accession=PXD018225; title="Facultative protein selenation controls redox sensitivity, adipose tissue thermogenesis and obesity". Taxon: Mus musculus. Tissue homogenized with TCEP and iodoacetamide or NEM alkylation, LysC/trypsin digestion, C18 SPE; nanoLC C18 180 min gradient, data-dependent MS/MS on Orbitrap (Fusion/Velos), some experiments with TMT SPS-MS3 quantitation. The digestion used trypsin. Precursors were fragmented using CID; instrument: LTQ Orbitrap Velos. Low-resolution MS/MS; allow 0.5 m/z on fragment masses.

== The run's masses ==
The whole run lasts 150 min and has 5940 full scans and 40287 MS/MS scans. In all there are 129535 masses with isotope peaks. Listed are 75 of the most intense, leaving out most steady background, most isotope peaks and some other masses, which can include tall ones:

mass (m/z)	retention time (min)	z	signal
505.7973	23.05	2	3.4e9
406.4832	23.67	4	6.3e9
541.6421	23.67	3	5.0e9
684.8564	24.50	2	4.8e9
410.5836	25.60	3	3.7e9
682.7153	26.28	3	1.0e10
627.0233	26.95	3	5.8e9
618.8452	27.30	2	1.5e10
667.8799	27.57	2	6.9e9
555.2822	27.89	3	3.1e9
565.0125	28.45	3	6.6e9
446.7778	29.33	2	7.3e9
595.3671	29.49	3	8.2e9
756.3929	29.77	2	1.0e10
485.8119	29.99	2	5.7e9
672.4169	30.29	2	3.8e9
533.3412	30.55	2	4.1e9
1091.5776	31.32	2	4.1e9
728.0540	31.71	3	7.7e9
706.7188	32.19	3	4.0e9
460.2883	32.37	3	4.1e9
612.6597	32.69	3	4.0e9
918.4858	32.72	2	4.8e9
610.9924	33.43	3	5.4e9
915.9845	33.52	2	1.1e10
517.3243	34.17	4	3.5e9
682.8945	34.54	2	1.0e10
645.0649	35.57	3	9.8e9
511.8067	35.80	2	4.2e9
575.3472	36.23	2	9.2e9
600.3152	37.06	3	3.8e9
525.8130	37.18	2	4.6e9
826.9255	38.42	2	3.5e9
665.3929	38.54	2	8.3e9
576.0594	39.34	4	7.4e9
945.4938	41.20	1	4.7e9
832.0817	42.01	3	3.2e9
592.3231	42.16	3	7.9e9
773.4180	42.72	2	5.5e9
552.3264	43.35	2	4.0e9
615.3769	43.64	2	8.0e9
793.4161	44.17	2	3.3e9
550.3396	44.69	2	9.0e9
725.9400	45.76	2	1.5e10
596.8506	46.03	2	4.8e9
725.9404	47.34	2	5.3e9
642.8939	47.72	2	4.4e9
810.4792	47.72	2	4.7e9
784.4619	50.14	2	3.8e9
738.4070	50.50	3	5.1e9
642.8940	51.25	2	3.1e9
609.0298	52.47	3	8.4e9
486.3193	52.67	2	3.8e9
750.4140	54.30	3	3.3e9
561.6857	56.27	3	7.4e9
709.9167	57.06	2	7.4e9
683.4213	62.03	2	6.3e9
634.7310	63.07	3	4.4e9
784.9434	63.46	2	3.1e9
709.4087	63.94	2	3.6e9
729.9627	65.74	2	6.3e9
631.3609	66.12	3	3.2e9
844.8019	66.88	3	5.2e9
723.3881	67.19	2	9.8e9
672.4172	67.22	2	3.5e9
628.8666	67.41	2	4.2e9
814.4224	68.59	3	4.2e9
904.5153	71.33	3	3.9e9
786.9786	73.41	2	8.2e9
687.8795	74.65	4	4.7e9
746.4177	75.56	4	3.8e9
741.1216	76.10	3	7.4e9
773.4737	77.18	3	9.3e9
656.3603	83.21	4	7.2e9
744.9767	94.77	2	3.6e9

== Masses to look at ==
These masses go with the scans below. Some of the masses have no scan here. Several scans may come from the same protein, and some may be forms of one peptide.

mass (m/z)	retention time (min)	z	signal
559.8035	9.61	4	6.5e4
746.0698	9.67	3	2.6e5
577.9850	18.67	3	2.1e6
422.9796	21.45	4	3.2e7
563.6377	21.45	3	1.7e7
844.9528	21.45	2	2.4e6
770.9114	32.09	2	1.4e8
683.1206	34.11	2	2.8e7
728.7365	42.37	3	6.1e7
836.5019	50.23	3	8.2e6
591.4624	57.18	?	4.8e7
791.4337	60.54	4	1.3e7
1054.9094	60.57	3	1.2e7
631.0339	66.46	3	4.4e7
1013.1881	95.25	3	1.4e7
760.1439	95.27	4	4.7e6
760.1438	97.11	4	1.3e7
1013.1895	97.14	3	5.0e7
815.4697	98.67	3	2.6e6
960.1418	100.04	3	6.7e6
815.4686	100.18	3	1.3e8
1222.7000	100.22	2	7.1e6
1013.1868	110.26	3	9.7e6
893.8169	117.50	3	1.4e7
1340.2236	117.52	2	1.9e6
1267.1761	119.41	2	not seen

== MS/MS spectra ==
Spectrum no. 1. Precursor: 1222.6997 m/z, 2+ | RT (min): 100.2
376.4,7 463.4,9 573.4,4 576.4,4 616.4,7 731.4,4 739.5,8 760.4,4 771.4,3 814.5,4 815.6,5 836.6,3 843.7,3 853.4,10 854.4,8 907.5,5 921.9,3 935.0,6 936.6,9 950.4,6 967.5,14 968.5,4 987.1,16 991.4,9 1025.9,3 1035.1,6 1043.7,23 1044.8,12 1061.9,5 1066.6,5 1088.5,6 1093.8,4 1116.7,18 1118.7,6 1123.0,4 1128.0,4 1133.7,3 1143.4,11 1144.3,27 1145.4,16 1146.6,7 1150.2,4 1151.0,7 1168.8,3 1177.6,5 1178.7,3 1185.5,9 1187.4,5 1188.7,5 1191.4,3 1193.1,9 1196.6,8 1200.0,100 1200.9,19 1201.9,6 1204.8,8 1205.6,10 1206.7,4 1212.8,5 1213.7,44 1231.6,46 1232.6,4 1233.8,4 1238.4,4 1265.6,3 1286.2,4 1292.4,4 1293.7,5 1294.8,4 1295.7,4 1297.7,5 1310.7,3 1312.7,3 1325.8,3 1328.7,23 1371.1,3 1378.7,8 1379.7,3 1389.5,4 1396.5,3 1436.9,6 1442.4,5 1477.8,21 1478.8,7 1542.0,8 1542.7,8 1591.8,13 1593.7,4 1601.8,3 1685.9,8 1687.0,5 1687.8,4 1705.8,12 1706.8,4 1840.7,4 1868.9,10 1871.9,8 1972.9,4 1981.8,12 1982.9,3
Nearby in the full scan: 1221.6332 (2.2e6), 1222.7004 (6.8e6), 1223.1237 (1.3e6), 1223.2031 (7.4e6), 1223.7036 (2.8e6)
Explained peaks:
mz,ion
463.4,y2 +SK[TMT6plex]
576.4,y3 +L
853.4,y5 +NY
967.5,y6 +N
1066.6,y7 +V
1328.7,y9 +DF
1685.9,y10 +K[TMT6plex]
1871.9,y11 +W
936.6,y11++
987.1,y12++ +T
1043.7,y13++ +I
573.4,b3 +[TMT6plex]-EIT
1116.7,b5 +WK[TMT6plex]
1231.6,b6 +D
1378.7,b7 +F
1477.8,b8 +V
1591.8,b9 +N
1705.8,b10 +N
1868.9,b11 +Y
991.4,b12++ +L
950.4,y6-NH3
1196.6,y8-NH3
1310.7,y9-H2O
731.4,a4
968.5,y6 iso1
1232.6,b6 iso1
1379.7,b7 iso1
1478.8,b8 iso1
1687.0,y10 iso1
1706.8,b10 iso1
Assignment: [TMT6plex]-EITWK[TMT6plex]DFVNNYLSK[TMT6plex]
Estimated confidence: confident, 99%
Other candidates: none close
From: Mitochondrial inner membrane m-AAA protease component AFG3L2 (Afg3l2, Q8JZQ2)

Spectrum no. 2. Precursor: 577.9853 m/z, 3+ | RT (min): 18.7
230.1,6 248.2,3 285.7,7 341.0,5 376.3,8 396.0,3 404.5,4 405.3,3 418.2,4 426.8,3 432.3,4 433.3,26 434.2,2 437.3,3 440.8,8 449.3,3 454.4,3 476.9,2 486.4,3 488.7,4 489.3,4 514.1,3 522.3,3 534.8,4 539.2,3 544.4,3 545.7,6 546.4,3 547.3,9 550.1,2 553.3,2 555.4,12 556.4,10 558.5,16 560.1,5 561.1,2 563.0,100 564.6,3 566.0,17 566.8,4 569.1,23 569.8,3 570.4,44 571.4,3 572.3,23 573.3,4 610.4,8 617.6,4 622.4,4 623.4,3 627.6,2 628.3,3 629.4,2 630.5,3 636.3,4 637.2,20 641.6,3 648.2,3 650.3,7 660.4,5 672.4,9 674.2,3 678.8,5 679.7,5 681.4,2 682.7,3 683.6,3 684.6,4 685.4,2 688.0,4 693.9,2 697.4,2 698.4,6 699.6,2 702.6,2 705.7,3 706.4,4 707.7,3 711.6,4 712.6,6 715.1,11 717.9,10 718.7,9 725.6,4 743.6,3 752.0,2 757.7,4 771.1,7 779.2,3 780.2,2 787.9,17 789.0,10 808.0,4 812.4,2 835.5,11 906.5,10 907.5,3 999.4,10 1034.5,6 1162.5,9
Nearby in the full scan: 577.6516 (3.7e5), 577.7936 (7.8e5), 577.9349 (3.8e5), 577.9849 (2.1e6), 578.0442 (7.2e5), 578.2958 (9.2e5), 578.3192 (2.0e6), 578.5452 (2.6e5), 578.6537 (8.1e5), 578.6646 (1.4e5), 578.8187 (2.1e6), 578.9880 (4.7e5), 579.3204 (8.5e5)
Explained peaks:
mz,ion
376.3,y1 +K[TMT6plex]
433.3,y2 +G
570.4,y3 +H
698.4,y4 +Q
449.3,y6++ +AQ
486.4,b2 +[TMT6plex]-QQ
672.4,b3 +W
835.5,b4 +Y
906.5,b5 +A
1034.5,b6 +Q
1162.5,b7 +Q
650.3,b8++ +H
681.4,y4-NH3
572.3,prec-H2O+++
434.2,y2 iso1
571.4,y3 iso1
907.5,b5 iso1
Assignment: [TMT6plex]-QQWYAQQHGK[TMT6plex]
Estimated confidence: confident, 99%
Other candidates: none close
From: Protein salvador homolog 1 (Sav1, Q8VEB2)

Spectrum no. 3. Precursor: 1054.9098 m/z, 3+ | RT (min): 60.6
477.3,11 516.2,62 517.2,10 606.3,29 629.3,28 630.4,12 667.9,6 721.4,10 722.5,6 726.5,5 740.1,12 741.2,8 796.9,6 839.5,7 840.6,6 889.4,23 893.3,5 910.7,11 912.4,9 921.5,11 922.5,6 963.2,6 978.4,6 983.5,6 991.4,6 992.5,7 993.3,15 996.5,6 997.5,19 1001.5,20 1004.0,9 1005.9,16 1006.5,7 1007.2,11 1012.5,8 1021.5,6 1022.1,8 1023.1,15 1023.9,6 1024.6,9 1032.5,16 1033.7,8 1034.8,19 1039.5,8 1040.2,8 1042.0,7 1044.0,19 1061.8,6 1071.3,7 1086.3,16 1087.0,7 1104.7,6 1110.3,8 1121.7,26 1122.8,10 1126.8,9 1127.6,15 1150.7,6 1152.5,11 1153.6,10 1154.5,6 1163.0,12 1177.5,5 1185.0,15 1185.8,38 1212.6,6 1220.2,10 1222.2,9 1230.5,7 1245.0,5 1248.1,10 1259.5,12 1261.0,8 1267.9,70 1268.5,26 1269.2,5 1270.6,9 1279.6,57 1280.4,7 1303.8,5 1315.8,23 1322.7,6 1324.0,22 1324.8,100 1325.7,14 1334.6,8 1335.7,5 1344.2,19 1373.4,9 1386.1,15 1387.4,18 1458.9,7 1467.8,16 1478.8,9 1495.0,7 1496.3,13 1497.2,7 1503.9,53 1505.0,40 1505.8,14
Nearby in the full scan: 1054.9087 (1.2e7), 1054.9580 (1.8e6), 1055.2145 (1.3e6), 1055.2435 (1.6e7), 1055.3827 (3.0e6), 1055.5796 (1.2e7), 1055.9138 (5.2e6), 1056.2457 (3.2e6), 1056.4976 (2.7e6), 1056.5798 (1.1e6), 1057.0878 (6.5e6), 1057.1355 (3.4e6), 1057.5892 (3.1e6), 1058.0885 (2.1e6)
Explained peaks:
mz,ion
477.3,y2 +TK[TMT6plex]
606.3,y3 +E
721.4,y4 +D
921.5,y6 +SL
992.5,y7 +A
1478.8,y9 +K[TMT6plex]E
740.1,y9++
912.4,y12++ +NTE
1163.0,y17++
1267.9,y19++ +PL
516.2,b3 +[TMT6plex]-GND
629.3,b4 +I
726.5,b5 +P
839.5,b6 +L
1152.5,b9 +ALE
1021.5,b15++
1086.3,b16++ +E
1279.6,b20++
1322.7,b11-H2O
1121.7,y8 or b17++
517.2,b3 iso1
630.4,b4 iso1
922.5,y6 iso1
1153.6,b9 iso1
Assignment: [TMT6plex]-GNDIPLALESTNTEK[TMT6plex]EASLDETK[TMT6plex]
Estimated confidence: confident, 99%
Other candidates: none close
From: E3 ubiquitin-protein ligase HUWE1 (Huwe1, Q7TMY8)

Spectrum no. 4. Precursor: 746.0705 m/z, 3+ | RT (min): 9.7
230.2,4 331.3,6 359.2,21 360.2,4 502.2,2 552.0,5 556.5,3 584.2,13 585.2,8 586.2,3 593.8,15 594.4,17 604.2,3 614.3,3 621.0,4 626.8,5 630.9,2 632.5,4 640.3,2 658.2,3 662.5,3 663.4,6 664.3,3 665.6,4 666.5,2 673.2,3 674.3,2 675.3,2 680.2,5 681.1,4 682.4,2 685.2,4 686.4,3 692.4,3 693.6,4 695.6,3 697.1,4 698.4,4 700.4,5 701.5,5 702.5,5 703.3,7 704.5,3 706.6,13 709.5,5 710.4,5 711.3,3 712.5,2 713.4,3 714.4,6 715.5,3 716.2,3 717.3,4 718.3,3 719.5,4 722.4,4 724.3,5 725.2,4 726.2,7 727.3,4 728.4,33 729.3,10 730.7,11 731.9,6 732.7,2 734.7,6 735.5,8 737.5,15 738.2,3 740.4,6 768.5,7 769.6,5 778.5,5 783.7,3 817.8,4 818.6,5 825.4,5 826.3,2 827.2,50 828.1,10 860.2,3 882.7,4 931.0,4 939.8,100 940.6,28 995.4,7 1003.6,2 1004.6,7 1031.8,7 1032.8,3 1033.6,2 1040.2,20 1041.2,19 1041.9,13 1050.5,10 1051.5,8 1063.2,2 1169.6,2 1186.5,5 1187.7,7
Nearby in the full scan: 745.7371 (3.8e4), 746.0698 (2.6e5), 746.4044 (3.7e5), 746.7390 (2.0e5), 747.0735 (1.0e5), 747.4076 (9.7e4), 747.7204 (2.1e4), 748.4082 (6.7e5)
Explained peaks:
mz,ion
593.8,y12++
706.6,y14++ +PQ
827.2,y17++ +PSG
939.8,y19++ +PQ
359.2,b1 +[TMT6plex]-E
584.2,b3 +PQ
768.5,b5 +PS
825.4,b6 +G
1050.5,b8 +PQ
360.2,b1 iso1
826.3,b6 iso1
1051.5,b8 iso1
Assignment: [TMT6plex]-EPQPSGPQPSGGAGGGGGK[TMT6plex]R
Estimated confidence: confident, 99%
Other candidates: none close
From: Mitochondrial inner membrane m-AAA protease component AFG3L2 (Afg3l2, Q8JZQ2)

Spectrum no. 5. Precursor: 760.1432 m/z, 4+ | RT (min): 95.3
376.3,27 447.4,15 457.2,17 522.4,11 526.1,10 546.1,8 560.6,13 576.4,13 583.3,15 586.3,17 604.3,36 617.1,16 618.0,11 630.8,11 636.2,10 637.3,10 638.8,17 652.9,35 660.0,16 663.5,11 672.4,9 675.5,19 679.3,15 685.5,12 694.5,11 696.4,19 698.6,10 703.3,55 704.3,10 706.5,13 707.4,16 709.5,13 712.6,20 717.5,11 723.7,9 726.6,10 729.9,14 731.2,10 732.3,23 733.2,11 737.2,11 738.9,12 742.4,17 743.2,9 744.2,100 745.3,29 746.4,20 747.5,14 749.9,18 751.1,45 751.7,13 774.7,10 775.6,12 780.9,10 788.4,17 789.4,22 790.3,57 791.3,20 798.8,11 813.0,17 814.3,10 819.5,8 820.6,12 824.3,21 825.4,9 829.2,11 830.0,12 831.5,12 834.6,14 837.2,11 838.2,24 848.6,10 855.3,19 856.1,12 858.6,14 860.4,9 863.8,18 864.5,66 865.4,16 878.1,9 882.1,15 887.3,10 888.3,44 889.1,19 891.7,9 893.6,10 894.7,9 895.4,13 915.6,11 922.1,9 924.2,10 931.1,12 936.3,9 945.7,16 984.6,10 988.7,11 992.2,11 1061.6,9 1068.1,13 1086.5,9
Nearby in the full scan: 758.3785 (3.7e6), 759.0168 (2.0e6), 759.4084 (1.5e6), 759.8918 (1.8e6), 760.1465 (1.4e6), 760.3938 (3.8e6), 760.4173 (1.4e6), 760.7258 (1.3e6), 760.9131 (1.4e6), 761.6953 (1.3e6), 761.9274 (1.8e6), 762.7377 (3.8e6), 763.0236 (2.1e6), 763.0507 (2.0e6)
Explained peaks:
mz,ion
376.3,y1 +K[TMT6plex]
447.4,y2 +A
675.5,y3 +C[Nethylmaleimide]
790.3,y4 +D
1061.6,y7 +GTL
583.3,b4
696.4,b5 +I
824.3,b6 +Q
895.4,b7 +A
685.5,b12++
945.7,b14++ +K[TMT6plex]Y
1068.1,b17++ +SGT
791.3,y4 iso1
825.4,b6 iso1
Assignment: C[Nethylmaleimide]LLQIQASSGENK[TMT6plex]YSGTLDC[Nethylmaleimide]AK[TMT6plex]
Estimated confidence: confident, 99%
Other candidates: none close
From: Mitochondrial carnitine/acylcarnitine carrier protein (Slc25a20, Q9Z2Z6)

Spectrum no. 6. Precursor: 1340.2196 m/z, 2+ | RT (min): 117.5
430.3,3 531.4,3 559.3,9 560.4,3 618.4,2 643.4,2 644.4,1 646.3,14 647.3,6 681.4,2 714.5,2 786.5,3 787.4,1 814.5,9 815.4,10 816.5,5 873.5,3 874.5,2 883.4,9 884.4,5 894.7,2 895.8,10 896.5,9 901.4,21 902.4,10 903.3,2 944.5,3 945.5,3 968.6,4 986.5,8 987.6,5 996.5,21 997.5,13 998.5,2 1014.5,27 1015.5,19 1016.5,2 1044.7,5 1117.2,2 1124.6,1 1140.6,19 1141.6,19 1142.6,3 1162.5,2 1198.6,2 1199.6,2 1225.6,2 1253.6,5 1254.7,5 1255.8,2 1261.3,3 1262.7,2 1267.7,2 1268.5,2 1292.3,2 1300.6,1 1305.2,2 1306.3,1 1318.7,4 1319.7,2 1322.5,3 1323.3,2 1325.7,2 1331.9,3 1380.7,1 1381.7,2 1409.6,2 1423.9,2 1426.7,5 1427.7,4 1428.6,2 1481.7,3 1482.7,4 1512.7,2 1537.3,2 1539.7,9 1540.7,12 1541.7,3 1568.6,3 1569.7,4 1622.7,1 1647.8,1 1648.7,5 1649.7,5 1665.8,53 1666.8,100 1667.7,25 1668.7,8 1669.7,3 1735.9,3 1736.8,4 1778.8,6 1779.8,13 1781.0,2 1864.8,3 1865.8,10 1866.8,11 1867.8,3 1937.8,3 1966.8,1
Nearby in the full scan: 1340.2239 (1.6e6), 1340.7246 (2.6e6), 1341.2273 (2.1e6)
Explained peaks:
mz,ion
643.4,y5
714.5,y6 +A
815.4,y7 +T
944.5,y8 +E
1140.6,y10 +PV
1253.6,y11 +L
1481.7,y12 +C[Nethylmaleimide]
1665.8,y14 +PS
1778.8,y15 +L
1865.8,y16 +S
430.3,b2 +[TMT6plex]-LS
559.3,b3 +E
646.3,b4 +S
814.5,b6 +PA
901.4,b7 +S
1014.5,b8 +L
1198.6,b10 +PS
1426.7,b11 +C[Nethylmaleimide]
1539.7,b12 +L
1735.9,b14 +PV
1864.8,b15 +E
1647.8,y14-H2O
1648.7,y14-NH3
883.4,b7-H2O
996.5,b8-H2O
531.4,a3
786.5,a6
873.5,a7
986.5,a8
560.4,b3 iso1
647.3,b4 iso1
816.5,y7 iso1
902.4,b7 iso1
997.5,b8-H2O iso1
1015.5,b8 iso1
1199.6,b10 iso1
1427.7,b11 iso1
1649.7,y14-NH3 iso1
1866.8,y16 iso1
Assignment: [TMT6plex]-LSESPASLPSC[Nethylmaleimide]LPVETALINQR
Estimated confidence: confident, 99%
Other candidates: none close
From: Autophagy-related protein 2 homolog A (Atg2a, Q6P4T0)

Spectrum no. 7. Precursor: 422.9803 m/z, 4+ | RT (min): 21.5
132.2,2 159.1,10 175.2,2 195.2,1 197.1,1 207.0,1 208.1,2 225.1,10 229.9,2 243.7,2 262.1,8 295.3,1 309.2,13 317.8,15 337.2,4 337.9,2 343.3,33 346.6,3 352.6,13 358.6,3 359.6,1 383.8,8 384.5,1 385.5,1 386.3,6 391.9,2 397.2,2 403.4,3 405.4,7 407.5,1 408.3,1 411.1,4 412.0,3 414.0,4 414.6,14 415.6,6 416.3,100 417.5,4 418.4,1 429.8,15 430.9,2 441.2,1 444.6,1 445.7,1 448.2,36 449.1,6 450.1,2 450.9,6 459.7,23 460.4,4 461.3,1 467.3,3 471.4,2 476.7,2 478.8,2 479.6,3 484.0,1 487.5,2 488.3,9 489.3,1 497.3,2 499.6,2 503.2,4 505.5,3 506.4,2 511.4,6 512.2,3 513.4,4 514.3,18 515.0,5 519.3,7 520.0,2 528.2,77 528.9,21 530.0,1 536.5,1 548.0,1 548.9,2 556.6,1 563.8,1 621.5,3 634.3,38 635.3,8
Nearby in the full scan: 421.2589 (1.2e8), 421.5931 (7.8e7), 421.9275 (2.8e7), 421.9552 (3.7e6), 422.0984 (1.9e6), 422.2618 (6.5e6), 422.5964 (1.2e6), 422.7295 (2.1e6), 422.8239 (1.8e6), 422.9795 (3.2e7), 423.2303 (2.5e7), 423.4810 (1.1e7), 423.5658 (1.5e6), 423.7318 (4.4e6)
Explained peaks:
mz,ion
175.2,y1 +R
262.1,y2 +S
448.2,y3 +W
634.3,y4 +W
317.8,y4++
429.8,y6++ +SH
416.3,b3++ +[TMT6plex]-K[TMT6plex]ED
459.7,b4++ +S
528.2,b5++ +H
352.6,b5+++
414.6,b6+++ +W
159.1,imm. W
449.1,y3 iso1
635.3,y4 iso1
Assignment: [TMT6plex]-K[TMT6plex]EDSHWWSR
Estimated confidence: confident, 99%
Other candidates: none close
From: Mitochondrial inner membrane m-AAA protease component AFG3L2 (Afg3l2, Q8JZQ2)

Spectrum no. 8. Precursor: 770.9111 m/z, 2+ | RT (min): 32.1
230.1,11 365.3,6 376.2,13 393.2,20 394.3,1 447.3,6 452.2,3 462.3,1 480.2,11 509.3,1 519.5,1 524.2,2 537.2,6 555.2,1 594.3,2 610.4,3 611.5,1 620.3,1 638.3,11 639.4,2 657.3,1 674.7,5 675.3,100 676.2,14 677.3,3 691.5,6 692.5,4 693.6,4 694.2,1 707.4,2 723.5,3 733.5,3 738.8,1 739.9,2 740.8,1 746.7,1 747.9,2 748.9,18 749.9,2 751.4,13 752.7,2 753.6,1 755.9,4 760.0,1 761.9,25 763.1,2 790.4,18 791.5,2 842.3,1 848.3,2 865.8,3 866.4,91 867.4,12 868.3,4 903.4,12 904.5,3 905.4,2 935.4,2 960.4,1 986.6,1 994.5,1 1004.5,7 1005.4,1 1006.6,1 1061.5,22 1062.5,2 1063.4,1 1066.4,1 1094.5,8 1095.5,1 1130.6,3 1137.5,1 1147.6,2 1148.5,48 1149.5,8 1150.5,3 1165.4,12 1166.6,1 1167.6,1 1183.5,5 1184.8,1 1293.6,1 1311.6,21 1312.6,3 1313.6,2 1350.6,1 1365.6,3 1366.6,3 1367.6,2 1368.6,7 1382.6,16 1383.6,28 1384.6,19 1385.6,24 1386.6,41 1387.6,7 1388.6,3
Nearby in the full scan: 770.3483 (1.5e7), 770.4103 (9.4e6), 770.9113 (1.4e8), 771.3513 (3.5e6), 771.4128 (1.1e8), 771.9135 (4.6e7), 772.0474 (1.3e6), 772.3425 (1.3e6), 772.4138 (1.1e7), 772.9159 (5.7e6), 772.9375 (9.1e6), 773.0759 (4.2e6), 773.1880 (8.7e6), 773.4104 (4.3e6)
Compared with scan 5, this peptide measures about 1496.74 Da lighter. Shared peaks include scan 5's y1, y2, y3, y4 and y7.
Explained peaks:
mz,ion
376.2,y1 +K[TMT6plex]
447.3,y2 +A
675.3,y3 +C[Nethylmaleimide]
790.4,y4 +D
903.4,y5 +L
1004.5,y6 +T
1061.5,y7 +G
1148.5,y8 +S
393.2,b1 +[TMT6plex]-Y
480.2,b2 +S
537.2,b3 +G
638.3,b4 +T
751.4,b5 +L
866.4,b6 +D
1094.5,b7 +C[Nethylmaleimide]
1165.4,b8 +A
1130.6,y8-H2O
733.5,b5-H2O
848.3,b6-H2O
365.3,a1
610.4,a4
761.9,prec-H2O++
394.3,b1 iso1
639.4,b4 iso1
676.2,y3 iso1
791.5,y4 iso1
867.4,b6 iso1
904.5,y5 iso1
1005.4,y6 iso1
1062.5,y7 iso1
1095.5,b7 iso1
1149.5,y8 iso1
1166.6,b8 iso1
Assignment: [TMT6plex]-YSGTLDC[Nethylmaleimide]AK[TMT6plex]
Estimated confidence: confident, 99%
Other candidates: none close
From: Mitochondrial carnitine/acylcarnitine carrier protein (Slc25a20, Q9Z2Z6)

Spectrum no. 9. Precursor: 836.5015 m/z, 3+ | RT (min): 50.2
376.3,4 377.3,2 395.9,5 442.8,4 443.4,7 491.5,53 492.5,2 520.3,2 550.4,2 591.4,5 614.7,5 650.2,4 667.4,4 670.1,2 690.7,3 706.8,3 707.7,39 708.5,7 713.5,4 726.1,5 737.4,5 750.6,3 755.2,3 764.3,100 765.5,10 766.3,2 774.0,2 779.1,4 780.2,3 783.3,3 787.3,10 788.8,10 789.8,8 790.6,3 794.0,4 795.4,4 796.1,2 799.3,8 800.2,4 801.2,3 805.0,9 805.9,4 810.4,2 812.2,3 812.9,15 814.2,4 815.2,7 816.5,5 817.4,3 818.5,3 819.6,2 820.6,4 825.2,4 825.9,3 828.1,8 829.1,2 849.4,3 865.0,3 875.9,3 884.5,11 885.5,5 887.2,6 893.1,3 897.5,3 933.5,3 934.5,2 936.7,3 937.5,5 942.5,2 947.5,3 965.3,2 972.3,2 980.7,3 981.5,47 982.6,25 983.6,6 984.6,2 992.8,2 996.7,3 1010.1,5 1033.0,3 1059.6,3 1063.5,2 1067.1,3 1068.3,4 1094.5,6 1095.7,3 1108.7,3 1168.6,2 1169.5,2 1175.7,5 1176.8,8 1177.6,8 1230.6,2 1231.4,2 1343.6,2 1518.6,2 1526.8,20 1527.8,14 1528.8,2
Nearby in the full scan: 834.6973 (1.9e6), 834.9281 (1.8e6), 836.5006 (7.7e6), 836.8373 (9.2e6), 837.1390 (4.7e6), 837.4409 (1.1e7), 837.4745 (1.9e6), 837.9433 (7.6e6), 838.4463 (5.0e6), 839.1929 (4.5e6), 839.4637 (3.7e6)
Explained peaks:
mz,ion
520.3,y3 +SGK[TMT6plex]
591.4,y4 +A
787.3,y6 +PV
884.5,y7 +P
981.5,y8 +P
491.5,y8++
1094.5,y9 +I
707.7,b9++
1526.8,b10 +I
764.3,b10++
812.9,b11++ +P
885.5,y7 iso1
982.6,y8 iso1
1095.7,y9 iso1
1527.8,b10 iso1
Assignment: [TMT6plex]-K[TMT6plex]GNIINEADIPPPVASGK[TMT6plex]
Estimated confidence: confident, 99%
Other candidates: none close
From: Coiled-coil and C2 domain-containing protein 1A (Cc2d1a, Q8K1A6)

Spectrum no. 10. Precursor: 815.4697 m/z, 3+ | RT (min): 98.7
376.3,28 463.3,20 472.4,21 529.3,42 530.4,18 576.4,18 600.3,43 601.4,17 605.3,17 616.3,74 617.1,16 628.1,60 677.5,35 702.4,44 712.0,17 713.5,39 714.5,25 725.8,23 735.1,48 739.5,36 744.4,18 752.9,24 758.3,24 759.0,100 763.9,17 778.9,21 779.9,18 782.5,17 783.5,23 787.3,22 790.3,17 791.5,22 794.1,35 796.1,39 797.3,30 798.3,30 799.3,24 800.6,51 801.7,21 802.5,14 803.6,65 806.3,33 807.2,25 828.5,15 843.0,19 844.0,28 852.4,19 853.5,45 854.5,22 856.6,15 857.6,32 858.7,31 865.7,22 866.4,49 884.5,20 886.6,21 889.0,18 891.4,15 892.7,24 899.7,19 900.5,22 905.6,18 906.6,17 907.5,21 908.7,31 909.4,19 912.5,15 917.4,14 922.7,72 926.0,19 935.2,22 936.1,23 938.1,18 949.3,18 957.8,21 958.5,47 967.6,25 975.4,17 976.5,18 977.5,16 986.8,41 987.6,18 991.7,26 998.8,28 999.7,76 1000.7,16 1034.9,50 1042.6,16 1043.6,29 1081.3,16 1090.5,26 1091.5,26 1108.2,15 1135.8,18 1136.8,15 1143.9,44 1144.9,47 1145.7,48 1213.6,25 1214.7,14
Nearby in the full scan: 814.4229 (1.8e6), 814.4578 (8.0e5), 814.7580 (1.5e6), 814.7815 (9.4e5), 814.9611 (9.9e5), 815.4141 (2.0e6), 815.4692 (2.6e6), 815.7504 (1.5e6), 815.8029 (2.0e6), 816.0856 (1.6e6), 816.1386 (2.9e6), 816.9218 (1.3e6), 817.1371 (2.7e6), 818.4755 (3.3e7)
The same neutral mass as scan 1, at another charge, but 2 min earlier. Shared peaks include scan 1's b12++, y2, y3, y5, y6 and y13++.
Explained peaks:
mz,ion
376.3,y1 +K[TMT6plex]
463.3,y2 +S
576.4,y3 +L
739.5,y4 +Y
853.5,y5 +N
967.6,y6 +N
1043.6,y13++
472.4,b2 +[TMT6plex]-EI
616.3,b6++
935.2,b11++
991.7,b12++ +L
1034.9,b13++ or y13-H2O++
1213.6,y8 or b6-H2O
854.5,y5 iso1
Assignment: [TMT6plex]-EITWK[TMT6plex]DFVNNYLSK[TMT6plex]
Estimated confidence: confident, 99%
Other candidates: none close
From: Mitochondrial inner membrane m-AAA protease component AFG3L2 (Afg3l2, Q8JZQ2)

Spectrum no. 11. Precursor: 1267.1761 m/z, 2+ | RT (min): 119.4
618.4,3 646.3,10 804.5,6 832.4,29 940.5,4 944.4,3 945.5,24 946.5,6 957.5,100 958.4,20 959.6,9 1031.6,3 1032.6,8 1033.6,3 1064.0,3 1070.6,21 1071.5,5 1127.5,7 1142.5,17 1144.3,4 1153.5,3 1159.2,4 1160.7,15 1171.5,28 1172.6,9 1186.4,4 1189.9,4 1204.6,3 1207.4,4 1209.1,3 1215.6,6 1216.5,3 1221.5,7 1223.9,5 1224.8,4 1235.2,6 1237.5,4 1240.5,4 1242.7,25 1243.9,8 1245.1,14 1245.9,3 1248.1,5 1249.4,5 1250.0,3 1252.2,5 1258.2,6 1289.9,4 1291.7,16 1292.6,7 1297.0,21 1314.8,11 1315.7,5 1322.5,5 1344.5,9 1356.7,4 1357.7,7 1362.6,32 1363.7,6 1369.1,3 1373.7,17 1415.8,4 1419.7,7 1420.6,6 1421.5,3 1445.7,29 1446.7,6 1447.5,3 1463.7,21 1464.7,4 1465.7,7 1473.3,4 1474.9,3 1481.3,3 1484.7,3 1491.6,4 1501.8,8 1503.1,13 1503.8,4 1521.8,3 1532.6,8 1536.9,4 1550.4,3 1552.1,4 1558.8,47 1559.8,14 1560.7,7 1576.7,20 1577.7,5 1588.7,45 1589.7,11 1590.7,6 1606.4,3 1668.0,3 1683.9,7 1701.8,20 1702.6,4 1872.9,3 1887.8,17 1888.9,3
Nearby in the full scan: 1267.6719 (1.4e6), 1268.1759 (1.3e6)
Explained peaks:
mz,ion
957.5,y9
1070.6,y10 +L
1171.5,y11 +T
1242.7,y12 +A
1373.7,y13 +M
1501.8,y14 +Q
1588.7,y15 +S
1701.8,y16 +I
1887.8,y17 +W
944.4,y17++
646.3,b4
832.4,b5 +W
945.5,b6 +I
1032.6,b7 +S
1160.7,b8 +Q
1291.7,b9 +M
1362.6,b10 +A
1463.7,b11 +T
1576.7,b12 +L
1872.9,b15 +PQA
940.5,y9-NH3
1356.7,y13-NH3
1484.7,y14-NH3
1683.9,y16-H2O
1142.5,b8-H2O
1445.7,b11-H2O
1558.8,b12-H2O
618.4,a4
804.5,a5
1258.2,prec-H2O++
946.5,b6 iso1
958.4,y9 iso1
1033.6,b7 iso1
1071.5,y10 iso1
1172.6,y11 iso1
1243.9,y12 iso1
1292.6,b9 iso1
1363.7,b10 iso1
1464.7,b11 iso1
1577.7,b12 iso1
1589.7,y15 iso1
1702.6,y16 iso1
1888.9,y17 iso1
Assignment: [TMT6plex]-TVSEWISQMATLPQASNLATR
Estimated confidence: confident, 99%
Other candidates: none close
From: E3 ubiquitin-protein ligase HUWE1 (Huwe1, Q7TMY8)

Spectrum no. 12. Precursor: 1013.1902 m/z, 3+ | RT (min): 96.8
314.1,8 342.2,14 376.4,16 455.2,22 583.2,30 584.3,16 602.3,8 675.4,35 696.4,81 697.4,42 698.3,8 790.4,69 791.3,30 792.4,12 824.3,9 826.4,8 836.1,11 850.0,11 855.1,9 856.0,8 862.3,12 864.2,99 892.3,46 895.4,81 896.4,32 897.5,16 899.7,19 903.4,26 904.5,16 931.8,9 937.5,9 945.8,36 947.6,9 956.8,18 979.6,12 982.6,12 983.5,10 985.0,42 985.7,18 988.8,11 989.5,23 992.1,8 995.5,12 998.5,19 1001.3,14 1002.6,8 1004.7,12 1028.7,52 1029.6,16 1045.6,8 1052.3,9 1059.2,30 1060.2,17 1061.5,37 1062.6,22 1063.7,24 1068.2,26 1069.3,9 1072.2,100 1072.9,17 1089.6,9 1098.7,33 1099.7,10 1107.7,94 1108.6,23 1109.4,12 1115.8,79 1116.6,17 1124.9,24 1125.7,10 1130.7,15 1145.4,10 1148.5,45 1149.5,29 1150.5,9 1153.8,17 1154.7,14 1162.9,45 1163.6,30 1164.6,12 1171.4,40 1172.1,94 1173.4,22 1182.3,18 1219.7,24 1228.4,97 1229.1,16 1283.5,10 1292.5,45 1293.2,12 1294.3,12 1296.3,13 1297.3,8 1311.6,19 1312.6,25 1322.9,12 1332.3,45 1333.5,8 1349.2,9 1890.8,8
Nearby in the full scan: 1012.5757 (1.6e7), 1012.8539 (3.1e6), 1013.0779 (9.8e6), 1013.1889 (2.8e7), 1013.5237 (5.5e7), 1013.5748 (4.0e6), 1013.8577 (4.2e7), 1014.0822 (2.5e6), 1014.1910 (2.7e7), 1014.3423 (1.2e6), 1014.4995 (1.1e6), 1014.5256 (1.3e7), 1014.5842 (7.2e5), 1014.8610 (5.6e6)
The same neutral mass as scan 5, in a different charge state, but 2 min later. Shared peaks include that scan's b6, b7, b14++, b17++, y1, y3, y4 and y7.
Explained peaks:
mz,ion
376.4,y1 +K[TMT6plex]
675.4,y3 +C[Nethylmaleimide]A
790.4,y4 +D
903.4,y5 +L
1061.5,y7 +GT
1148.5,y8 +S
1311.6,y9 +Y
892.3,y11++ +NK[TMT6plex]
956.8,y12++ +E
985.0,y13++ +G
1028.7,y14++ +S
1072.2,y15++ +S
1107.7,y16++ +A
1171.4,y17++ +Q
1228.4,y18++ +I
1292.5,y19++ +Q
1349.2,y20++ +L
899.7,y20+++
342.2,b2 +C[Nethylmaleimide]L
455.2,b3 +L
583.2,b4 +Q
696.4,b5 +I
824.3,b6 +Q
895.4,b7 +A
982.6,b8 +S
864.2,b13++
945.8,b14++ +Y
989.5,b15++ +S
1068.2,b17++ +GT
1124.9,b18++ +L
1182.3,b19++ +D
1296.3,b20++ +C[Nethylmaleimide]
947.6,y12-H2O++
855.1,b13-H2O++
1059.2,b17-H2O++
1115.8,b18-H2O++
314.1,a2
697.4,b5 iso1
791.3,y4 iso1
896.4,b7 iso1
904.5,y5 iso1
1062.6,y7 iso1
1149.5,y8 iso1
Assignment: C[Nethylmaleimide]LLQIQASSGENK[TMT6plex]YSGTLDC[Nethylmaleimide]AK[TMT6plex]
Estimated confidence: confident, 99%
Other candidates: none close
From: Mitochondrial carnitine/acylcarnitine carrier protein (Slc25a20, Q9Z2Z6)

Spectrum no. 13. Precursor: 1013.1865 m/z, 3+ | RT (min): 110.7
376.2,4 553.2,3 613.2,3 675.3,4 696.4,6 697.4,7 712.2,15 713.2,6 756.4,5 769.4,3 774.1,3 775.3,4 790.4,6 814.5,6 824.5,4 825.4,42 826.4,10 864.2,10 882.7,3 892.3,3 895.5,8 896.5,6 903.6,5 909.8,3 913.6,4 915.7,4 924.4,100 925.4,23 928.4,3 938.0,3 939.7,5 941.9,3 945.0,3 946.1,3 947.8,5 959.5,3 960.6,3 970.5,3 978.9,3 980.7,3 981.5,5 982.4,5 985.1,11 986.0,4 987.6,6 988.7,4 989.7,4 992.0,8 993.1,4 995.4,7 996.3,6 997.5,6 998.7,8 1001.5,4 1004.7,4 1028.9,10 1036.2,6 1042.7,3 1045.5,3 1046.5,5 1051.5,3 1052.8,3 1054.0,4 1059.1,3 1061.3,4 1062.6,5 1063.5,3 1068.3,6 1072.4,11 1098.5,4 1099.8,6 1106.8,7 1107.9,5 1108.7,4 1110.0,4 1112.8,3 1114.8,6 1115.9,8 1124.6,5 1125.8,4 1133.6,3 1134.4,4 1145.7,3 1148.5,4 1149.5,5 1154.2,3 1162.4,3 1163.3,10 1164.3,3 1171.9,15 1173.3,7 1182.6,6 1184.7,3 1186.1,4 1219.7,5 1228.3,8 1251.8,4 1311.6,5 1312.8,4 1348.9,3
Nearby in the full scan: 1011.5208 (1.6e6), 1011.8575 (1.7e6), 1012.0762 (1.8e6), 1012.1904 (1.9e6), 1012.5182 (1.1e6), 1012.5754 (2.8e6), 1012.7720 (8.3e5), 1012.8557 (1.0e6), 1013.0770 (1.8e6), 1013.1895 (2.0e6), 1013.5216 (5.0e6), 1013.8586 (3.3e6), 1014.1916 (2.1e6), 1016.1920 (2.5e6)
Same neutral mass as scan 5, in a different charge state, but 15 min later. Shared peaks include scan 5's b5, b6, b7, y1 and y4.
Explained peaks:
mz,ion
376.2,y1 +K[TMT6plex]
790.4,y4 +DC[Nethylmaleimide]A
903.6,y5 +L
1148.5,y8 +SGT
1311.6,y9 +Y
985.1,y13++
1028.9,y14++ +S
1072.4,y15++ +S
1171.9,y17++ +QA
696.4,b5
824.5,b6 +Q
895.5,b7 +A
864.2,b13++
896.5,b7 iso1
1312.8,y9 iso1
Assignment: C[Nethylmaleimide]LLQIQASSGENK[TMT6plex]YSGTLDC[Nethylmaleimide]AK[TMT6plex]
Estimated confidence: confident, 99%
Other candidates: none close
From: Mitochondrial carnitine/acylcarnitine carrier protein (Slc25a20, Q9Z2Z6)

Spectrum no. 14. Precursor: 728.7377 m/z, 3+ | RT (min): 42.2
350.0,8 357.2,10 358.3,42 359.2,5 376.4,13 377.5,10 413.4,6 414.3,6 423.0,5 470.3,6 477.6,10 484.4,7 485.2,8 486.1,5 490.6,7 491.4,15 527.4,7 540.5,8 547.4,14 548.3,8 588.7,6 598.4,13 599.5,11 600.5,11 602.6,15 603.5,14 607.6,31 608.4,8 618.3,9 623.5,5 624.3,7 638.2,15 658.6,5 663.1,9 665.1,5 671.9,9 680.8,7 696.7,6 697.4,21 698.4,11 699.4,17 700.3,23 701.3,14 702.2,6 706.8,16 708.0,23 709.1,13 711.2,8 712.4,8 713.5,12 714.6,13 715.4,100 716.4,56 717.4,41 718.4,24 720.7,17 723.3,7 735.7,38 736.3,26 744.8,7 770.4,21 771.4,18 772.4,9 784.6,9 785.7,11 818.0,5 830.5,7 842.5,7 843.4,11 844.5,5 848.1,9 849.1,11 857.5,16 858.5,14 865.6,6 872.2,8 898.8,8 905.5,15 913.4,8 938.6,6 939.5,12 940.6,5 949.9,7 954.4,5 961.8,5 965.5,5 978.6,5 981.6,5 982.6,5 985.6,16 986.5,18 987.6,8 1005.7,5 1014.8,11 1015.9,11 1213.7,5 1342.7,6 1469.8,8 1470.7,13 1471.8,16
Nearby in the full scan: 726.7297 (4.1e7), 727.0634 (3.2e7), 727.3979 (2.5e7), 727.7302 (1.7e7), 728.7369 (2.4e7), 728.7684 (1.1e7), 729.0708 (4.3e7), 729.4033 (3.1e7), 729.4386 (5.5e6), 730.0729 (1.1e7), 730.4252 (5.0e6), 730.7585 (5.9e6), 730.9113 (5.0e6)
Explained peaks:
mz,ion
376.4,y1 +K[TMT6plex]
547.4,y3 +GN
618.3,y4 +A
715.4,y5 +P
843.4,y6 +Q
708.0,y10++
414.3,b2 +[TMT6plex]-AL
527.4,b3 +L
598.4,b4 +A
699.4,b5 +T
770.4,b6 +A
857.5,b7 +S
985.6,b8 +Q
1213.7,b9 +C[Nethylmaleimide]
607.6,b9++
1469.8,b11 +QQ
735.7,b11++
848.1,b14++ +PAG
697.4,y5-H2O
484.4,b8-H2O++
358.3,y1-H2O or y5++
716.4,y5 iso1
844.5,y6 iso1
Assignment: [TMT6plex]-ALLATASQC[Nethylmaleimide]QQPAGNK[TMT6plex]
Estimated confidence: confident, 99%
Other candidates: none close
From: Adenylyl cyclase-associated protein 1 (Cap1, P40124)

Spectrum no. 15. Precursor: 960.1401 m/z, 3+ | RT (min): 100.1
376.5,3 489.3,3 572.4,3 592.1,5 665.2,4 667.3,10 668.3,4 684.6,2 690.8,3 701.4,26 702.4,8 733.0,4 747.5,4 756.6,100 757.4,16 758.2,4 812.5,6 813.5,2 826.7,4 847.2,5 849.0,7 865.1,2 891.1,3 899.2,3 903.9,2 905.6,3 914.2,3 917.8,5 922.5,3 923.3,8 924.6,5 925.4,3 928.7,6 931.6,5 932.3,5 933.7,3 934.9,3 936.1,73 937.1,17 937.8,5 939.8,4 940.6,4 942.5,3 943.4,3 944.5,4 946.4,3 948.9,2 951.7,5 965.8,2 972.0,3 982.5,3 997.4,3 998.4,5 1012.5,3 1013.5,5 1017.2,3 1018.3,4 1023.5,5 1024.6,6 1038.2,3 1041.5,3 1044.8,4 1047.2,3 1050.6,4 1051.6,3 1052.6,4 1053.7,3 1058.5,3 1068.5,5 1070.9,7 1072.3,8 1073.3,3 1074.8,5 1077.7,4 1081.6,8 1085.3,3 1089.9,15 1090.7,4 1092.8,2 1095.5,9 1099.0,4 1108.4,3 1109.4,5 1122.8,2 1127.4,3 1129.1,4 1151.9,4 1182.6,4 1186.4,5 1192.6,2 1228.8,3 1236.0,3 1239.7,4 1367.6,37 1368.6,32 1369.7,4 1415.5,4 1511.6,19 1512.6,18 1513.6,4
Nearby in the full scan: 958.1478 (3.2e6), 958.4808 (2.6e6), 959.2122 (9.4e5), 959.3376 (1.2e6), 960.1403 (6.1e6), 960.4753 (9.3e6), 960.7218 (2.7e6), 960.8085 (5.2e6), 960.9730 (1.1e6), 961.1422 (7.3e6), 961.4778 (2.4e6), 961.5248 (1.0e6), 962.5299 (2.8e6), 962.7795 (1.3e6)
Explained peaks:
mz,ion
665.2,y4
936.1,y7 +GTL
1023.5,y8 +S
1186.4,y9 +Y
1511.6,y12 +PPM
756.6,y12++
1089.9,y19++
572.4,b3 +[TMT6plex]-LQT
701.4,b4 +Q[Deamidated]
982.5,b7 +PPS
1095.5,b8 +L
1182.6,b9 +S
1239.7,b10 +G
1367.6,b11 +Q
702.4,b4 iso1
937.1,y7 iso1
1368.6,b11 iso1
1512.6,y12 iso1
Assignment: [TMT6plex]-LQTQ[Deamidated]PPSLSGQPPMYSGTLDC[Nethylmaleimide]FR
Estimated confidence: leaning, 80%
Other candidates: [TMT6plex]-LQ[Deamidated]TQPPSLSGQPPMYSGTLDC[Nethylmaleimide]FR (doubtful, 15%)
Localization is not certain.
From: Mitochondrial carnitine/acylcarnitine carrier protein (Slc25a20, Q9Z2Z6)

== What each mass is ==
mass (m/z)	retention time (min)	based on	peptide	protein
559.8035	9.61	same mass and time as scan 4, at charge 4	[TMT6plex]-EPQPSGPQPSGGAGGGGGK[TMT6plex]R	Afg3l2
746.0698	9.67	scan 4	[TMT6plex]-EPQPSGPQPSGGAGGGGGK[TMT6plex]R	Afg3l2
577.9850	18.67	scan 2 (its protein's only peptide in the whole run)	[TMT6plex]-QQWYAQQHGK[TMT6plex]	Sav1 (rests on one peptide)
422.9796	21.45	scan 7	[TMT6plex]-K[TMT6plex]EDSHWWSR	Afg3l2
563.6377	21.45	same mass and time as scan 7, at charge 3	[TMT6plex]-K[TMT6plex]EDSHWWSR	Afg3l2
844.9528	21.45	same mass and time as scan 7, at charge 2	[TMT6plex]-K[TMT6plex]EDSHWWSR	Afg3l2
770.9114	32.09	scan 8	[TMT6plex]-YSGTLDC[Nethylmaleimide]AK[TMT6plex]	Slc25a20
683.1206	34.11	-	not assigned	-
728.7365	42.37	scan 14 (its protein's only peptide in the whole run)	[TMT6plex]-ALLATASQC[Nethylmaleimide]QQPAGNK[TMT6plex]	Cap1 (rests on one peptide)
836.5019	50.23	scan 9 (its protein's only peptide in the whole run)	[TMT6plex]-K[TMT6plex]GNIINEADIPPPVASGK[TMT6plex]	Cc2d1a (rests on one peptide)
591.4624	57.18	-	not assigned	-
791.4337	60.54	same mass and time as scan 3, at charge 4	[TMT6plex]-GNDIPLALESTNTEK[TMT6plex]EASLDETK[TMT6plex]	Huwe1
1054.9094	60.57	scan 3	[TMT6plex]-GNDIPLALESTNTEK[TMT6plex]EASLDETK[TMT6plex]	Huwe1
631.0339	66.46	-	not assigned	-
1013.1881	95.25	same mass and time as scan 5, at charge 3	C[Nethylmaleimide]LLQIQASSGENK[TMT6plex]YSGTLDC[Nethylmaleimide]AK[TMT6plex]	Slc25a20
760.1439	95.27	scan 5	C[Nethylmaleimide]LLQIQASSGENK[TMT6plex]YSGTLDC[Nethylmaleimide]AK[TMT6plex]	Slc25a20
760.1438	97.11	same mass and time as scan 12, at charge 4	C[Nethylmaleimide]LLQIQASSGENK[TMT6plex]YSGTLDC[Nethylmaleimide]AK[TMT6plex]	Slc25a20
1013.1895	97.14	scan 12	C[Nethylmaleimide]LLQIQASSGENK[TMT6plex]YSGTLDC[Nethylmaleimide]AK[TMT6plex]	Slc25a20
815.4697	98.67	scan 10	[TMT6plex]-EITWK[TMT6plex]DFVNNYLSK[TMT6plex]	Afg3l2
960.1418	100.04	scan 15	[TMT6plex]-LQTQ[Deamidated]PPSLSGQPPMYSGTLDC[Nethylmaleimide]FR (site uncertain)	Slc25a20
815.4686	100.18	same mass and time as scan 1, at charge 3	[TMT6plex]-EITWK[TMT6plex]DFVNNYLSK[TMT6plex]	Afg3l2
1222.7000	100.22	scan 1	[TMT6plex]-EITWK[TMT6plex]DFVNNYLSK[TMT6plex]	Afg3l2
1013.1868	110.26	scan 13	C[Nethylmaleimide]LLQIQASSGENK[TMT6plex]YSGTLDC[Nethylmaleimide]AK[TMT6plex]	Slc25a20
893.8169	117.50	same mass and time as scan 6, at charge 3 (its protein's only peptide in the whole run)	[TMT6plex]-LSESPASLPSC[Nethylmaleimide]LPVETALINQR	Atg2a (rests on one peptide)
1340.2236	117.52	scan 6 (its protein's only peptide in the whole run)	[TMT6plex]-LSESPASLPSC[Nethylmaleimide]LPVETALINQR	Atg2a (rests on one peptide)
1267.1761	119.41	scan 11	[TMT6plex]-TVSEWISQMATLPQASNLATR	Huwe1

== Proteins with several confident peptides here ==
- Scans 1, 4, 7 and 10: 3 peptides of Mitochondrial inner membrane m-AAA protease component AFG3L2 (Afg3l2, Q8JZQ2). These scans cover residues 98-117, 121-129 and 168-181 of its 802 residues.
- Scans 3 and 11: 2 peptides of E3 ubiquitin-protein ligase HUWE1 (Huwe1, Q7TMY8). These scans cover residues 1509-1529 and 1719-1741 of its 4377 residues.
- Scans 5, 8, 12, 13 and 15: 3 peptides of Mitochondrial carnitine/acylcarnitine carrier protein (Slc25a20, Q9Z2Z6). These scans cover residues 38-60 and 136-157 of its 301 residues.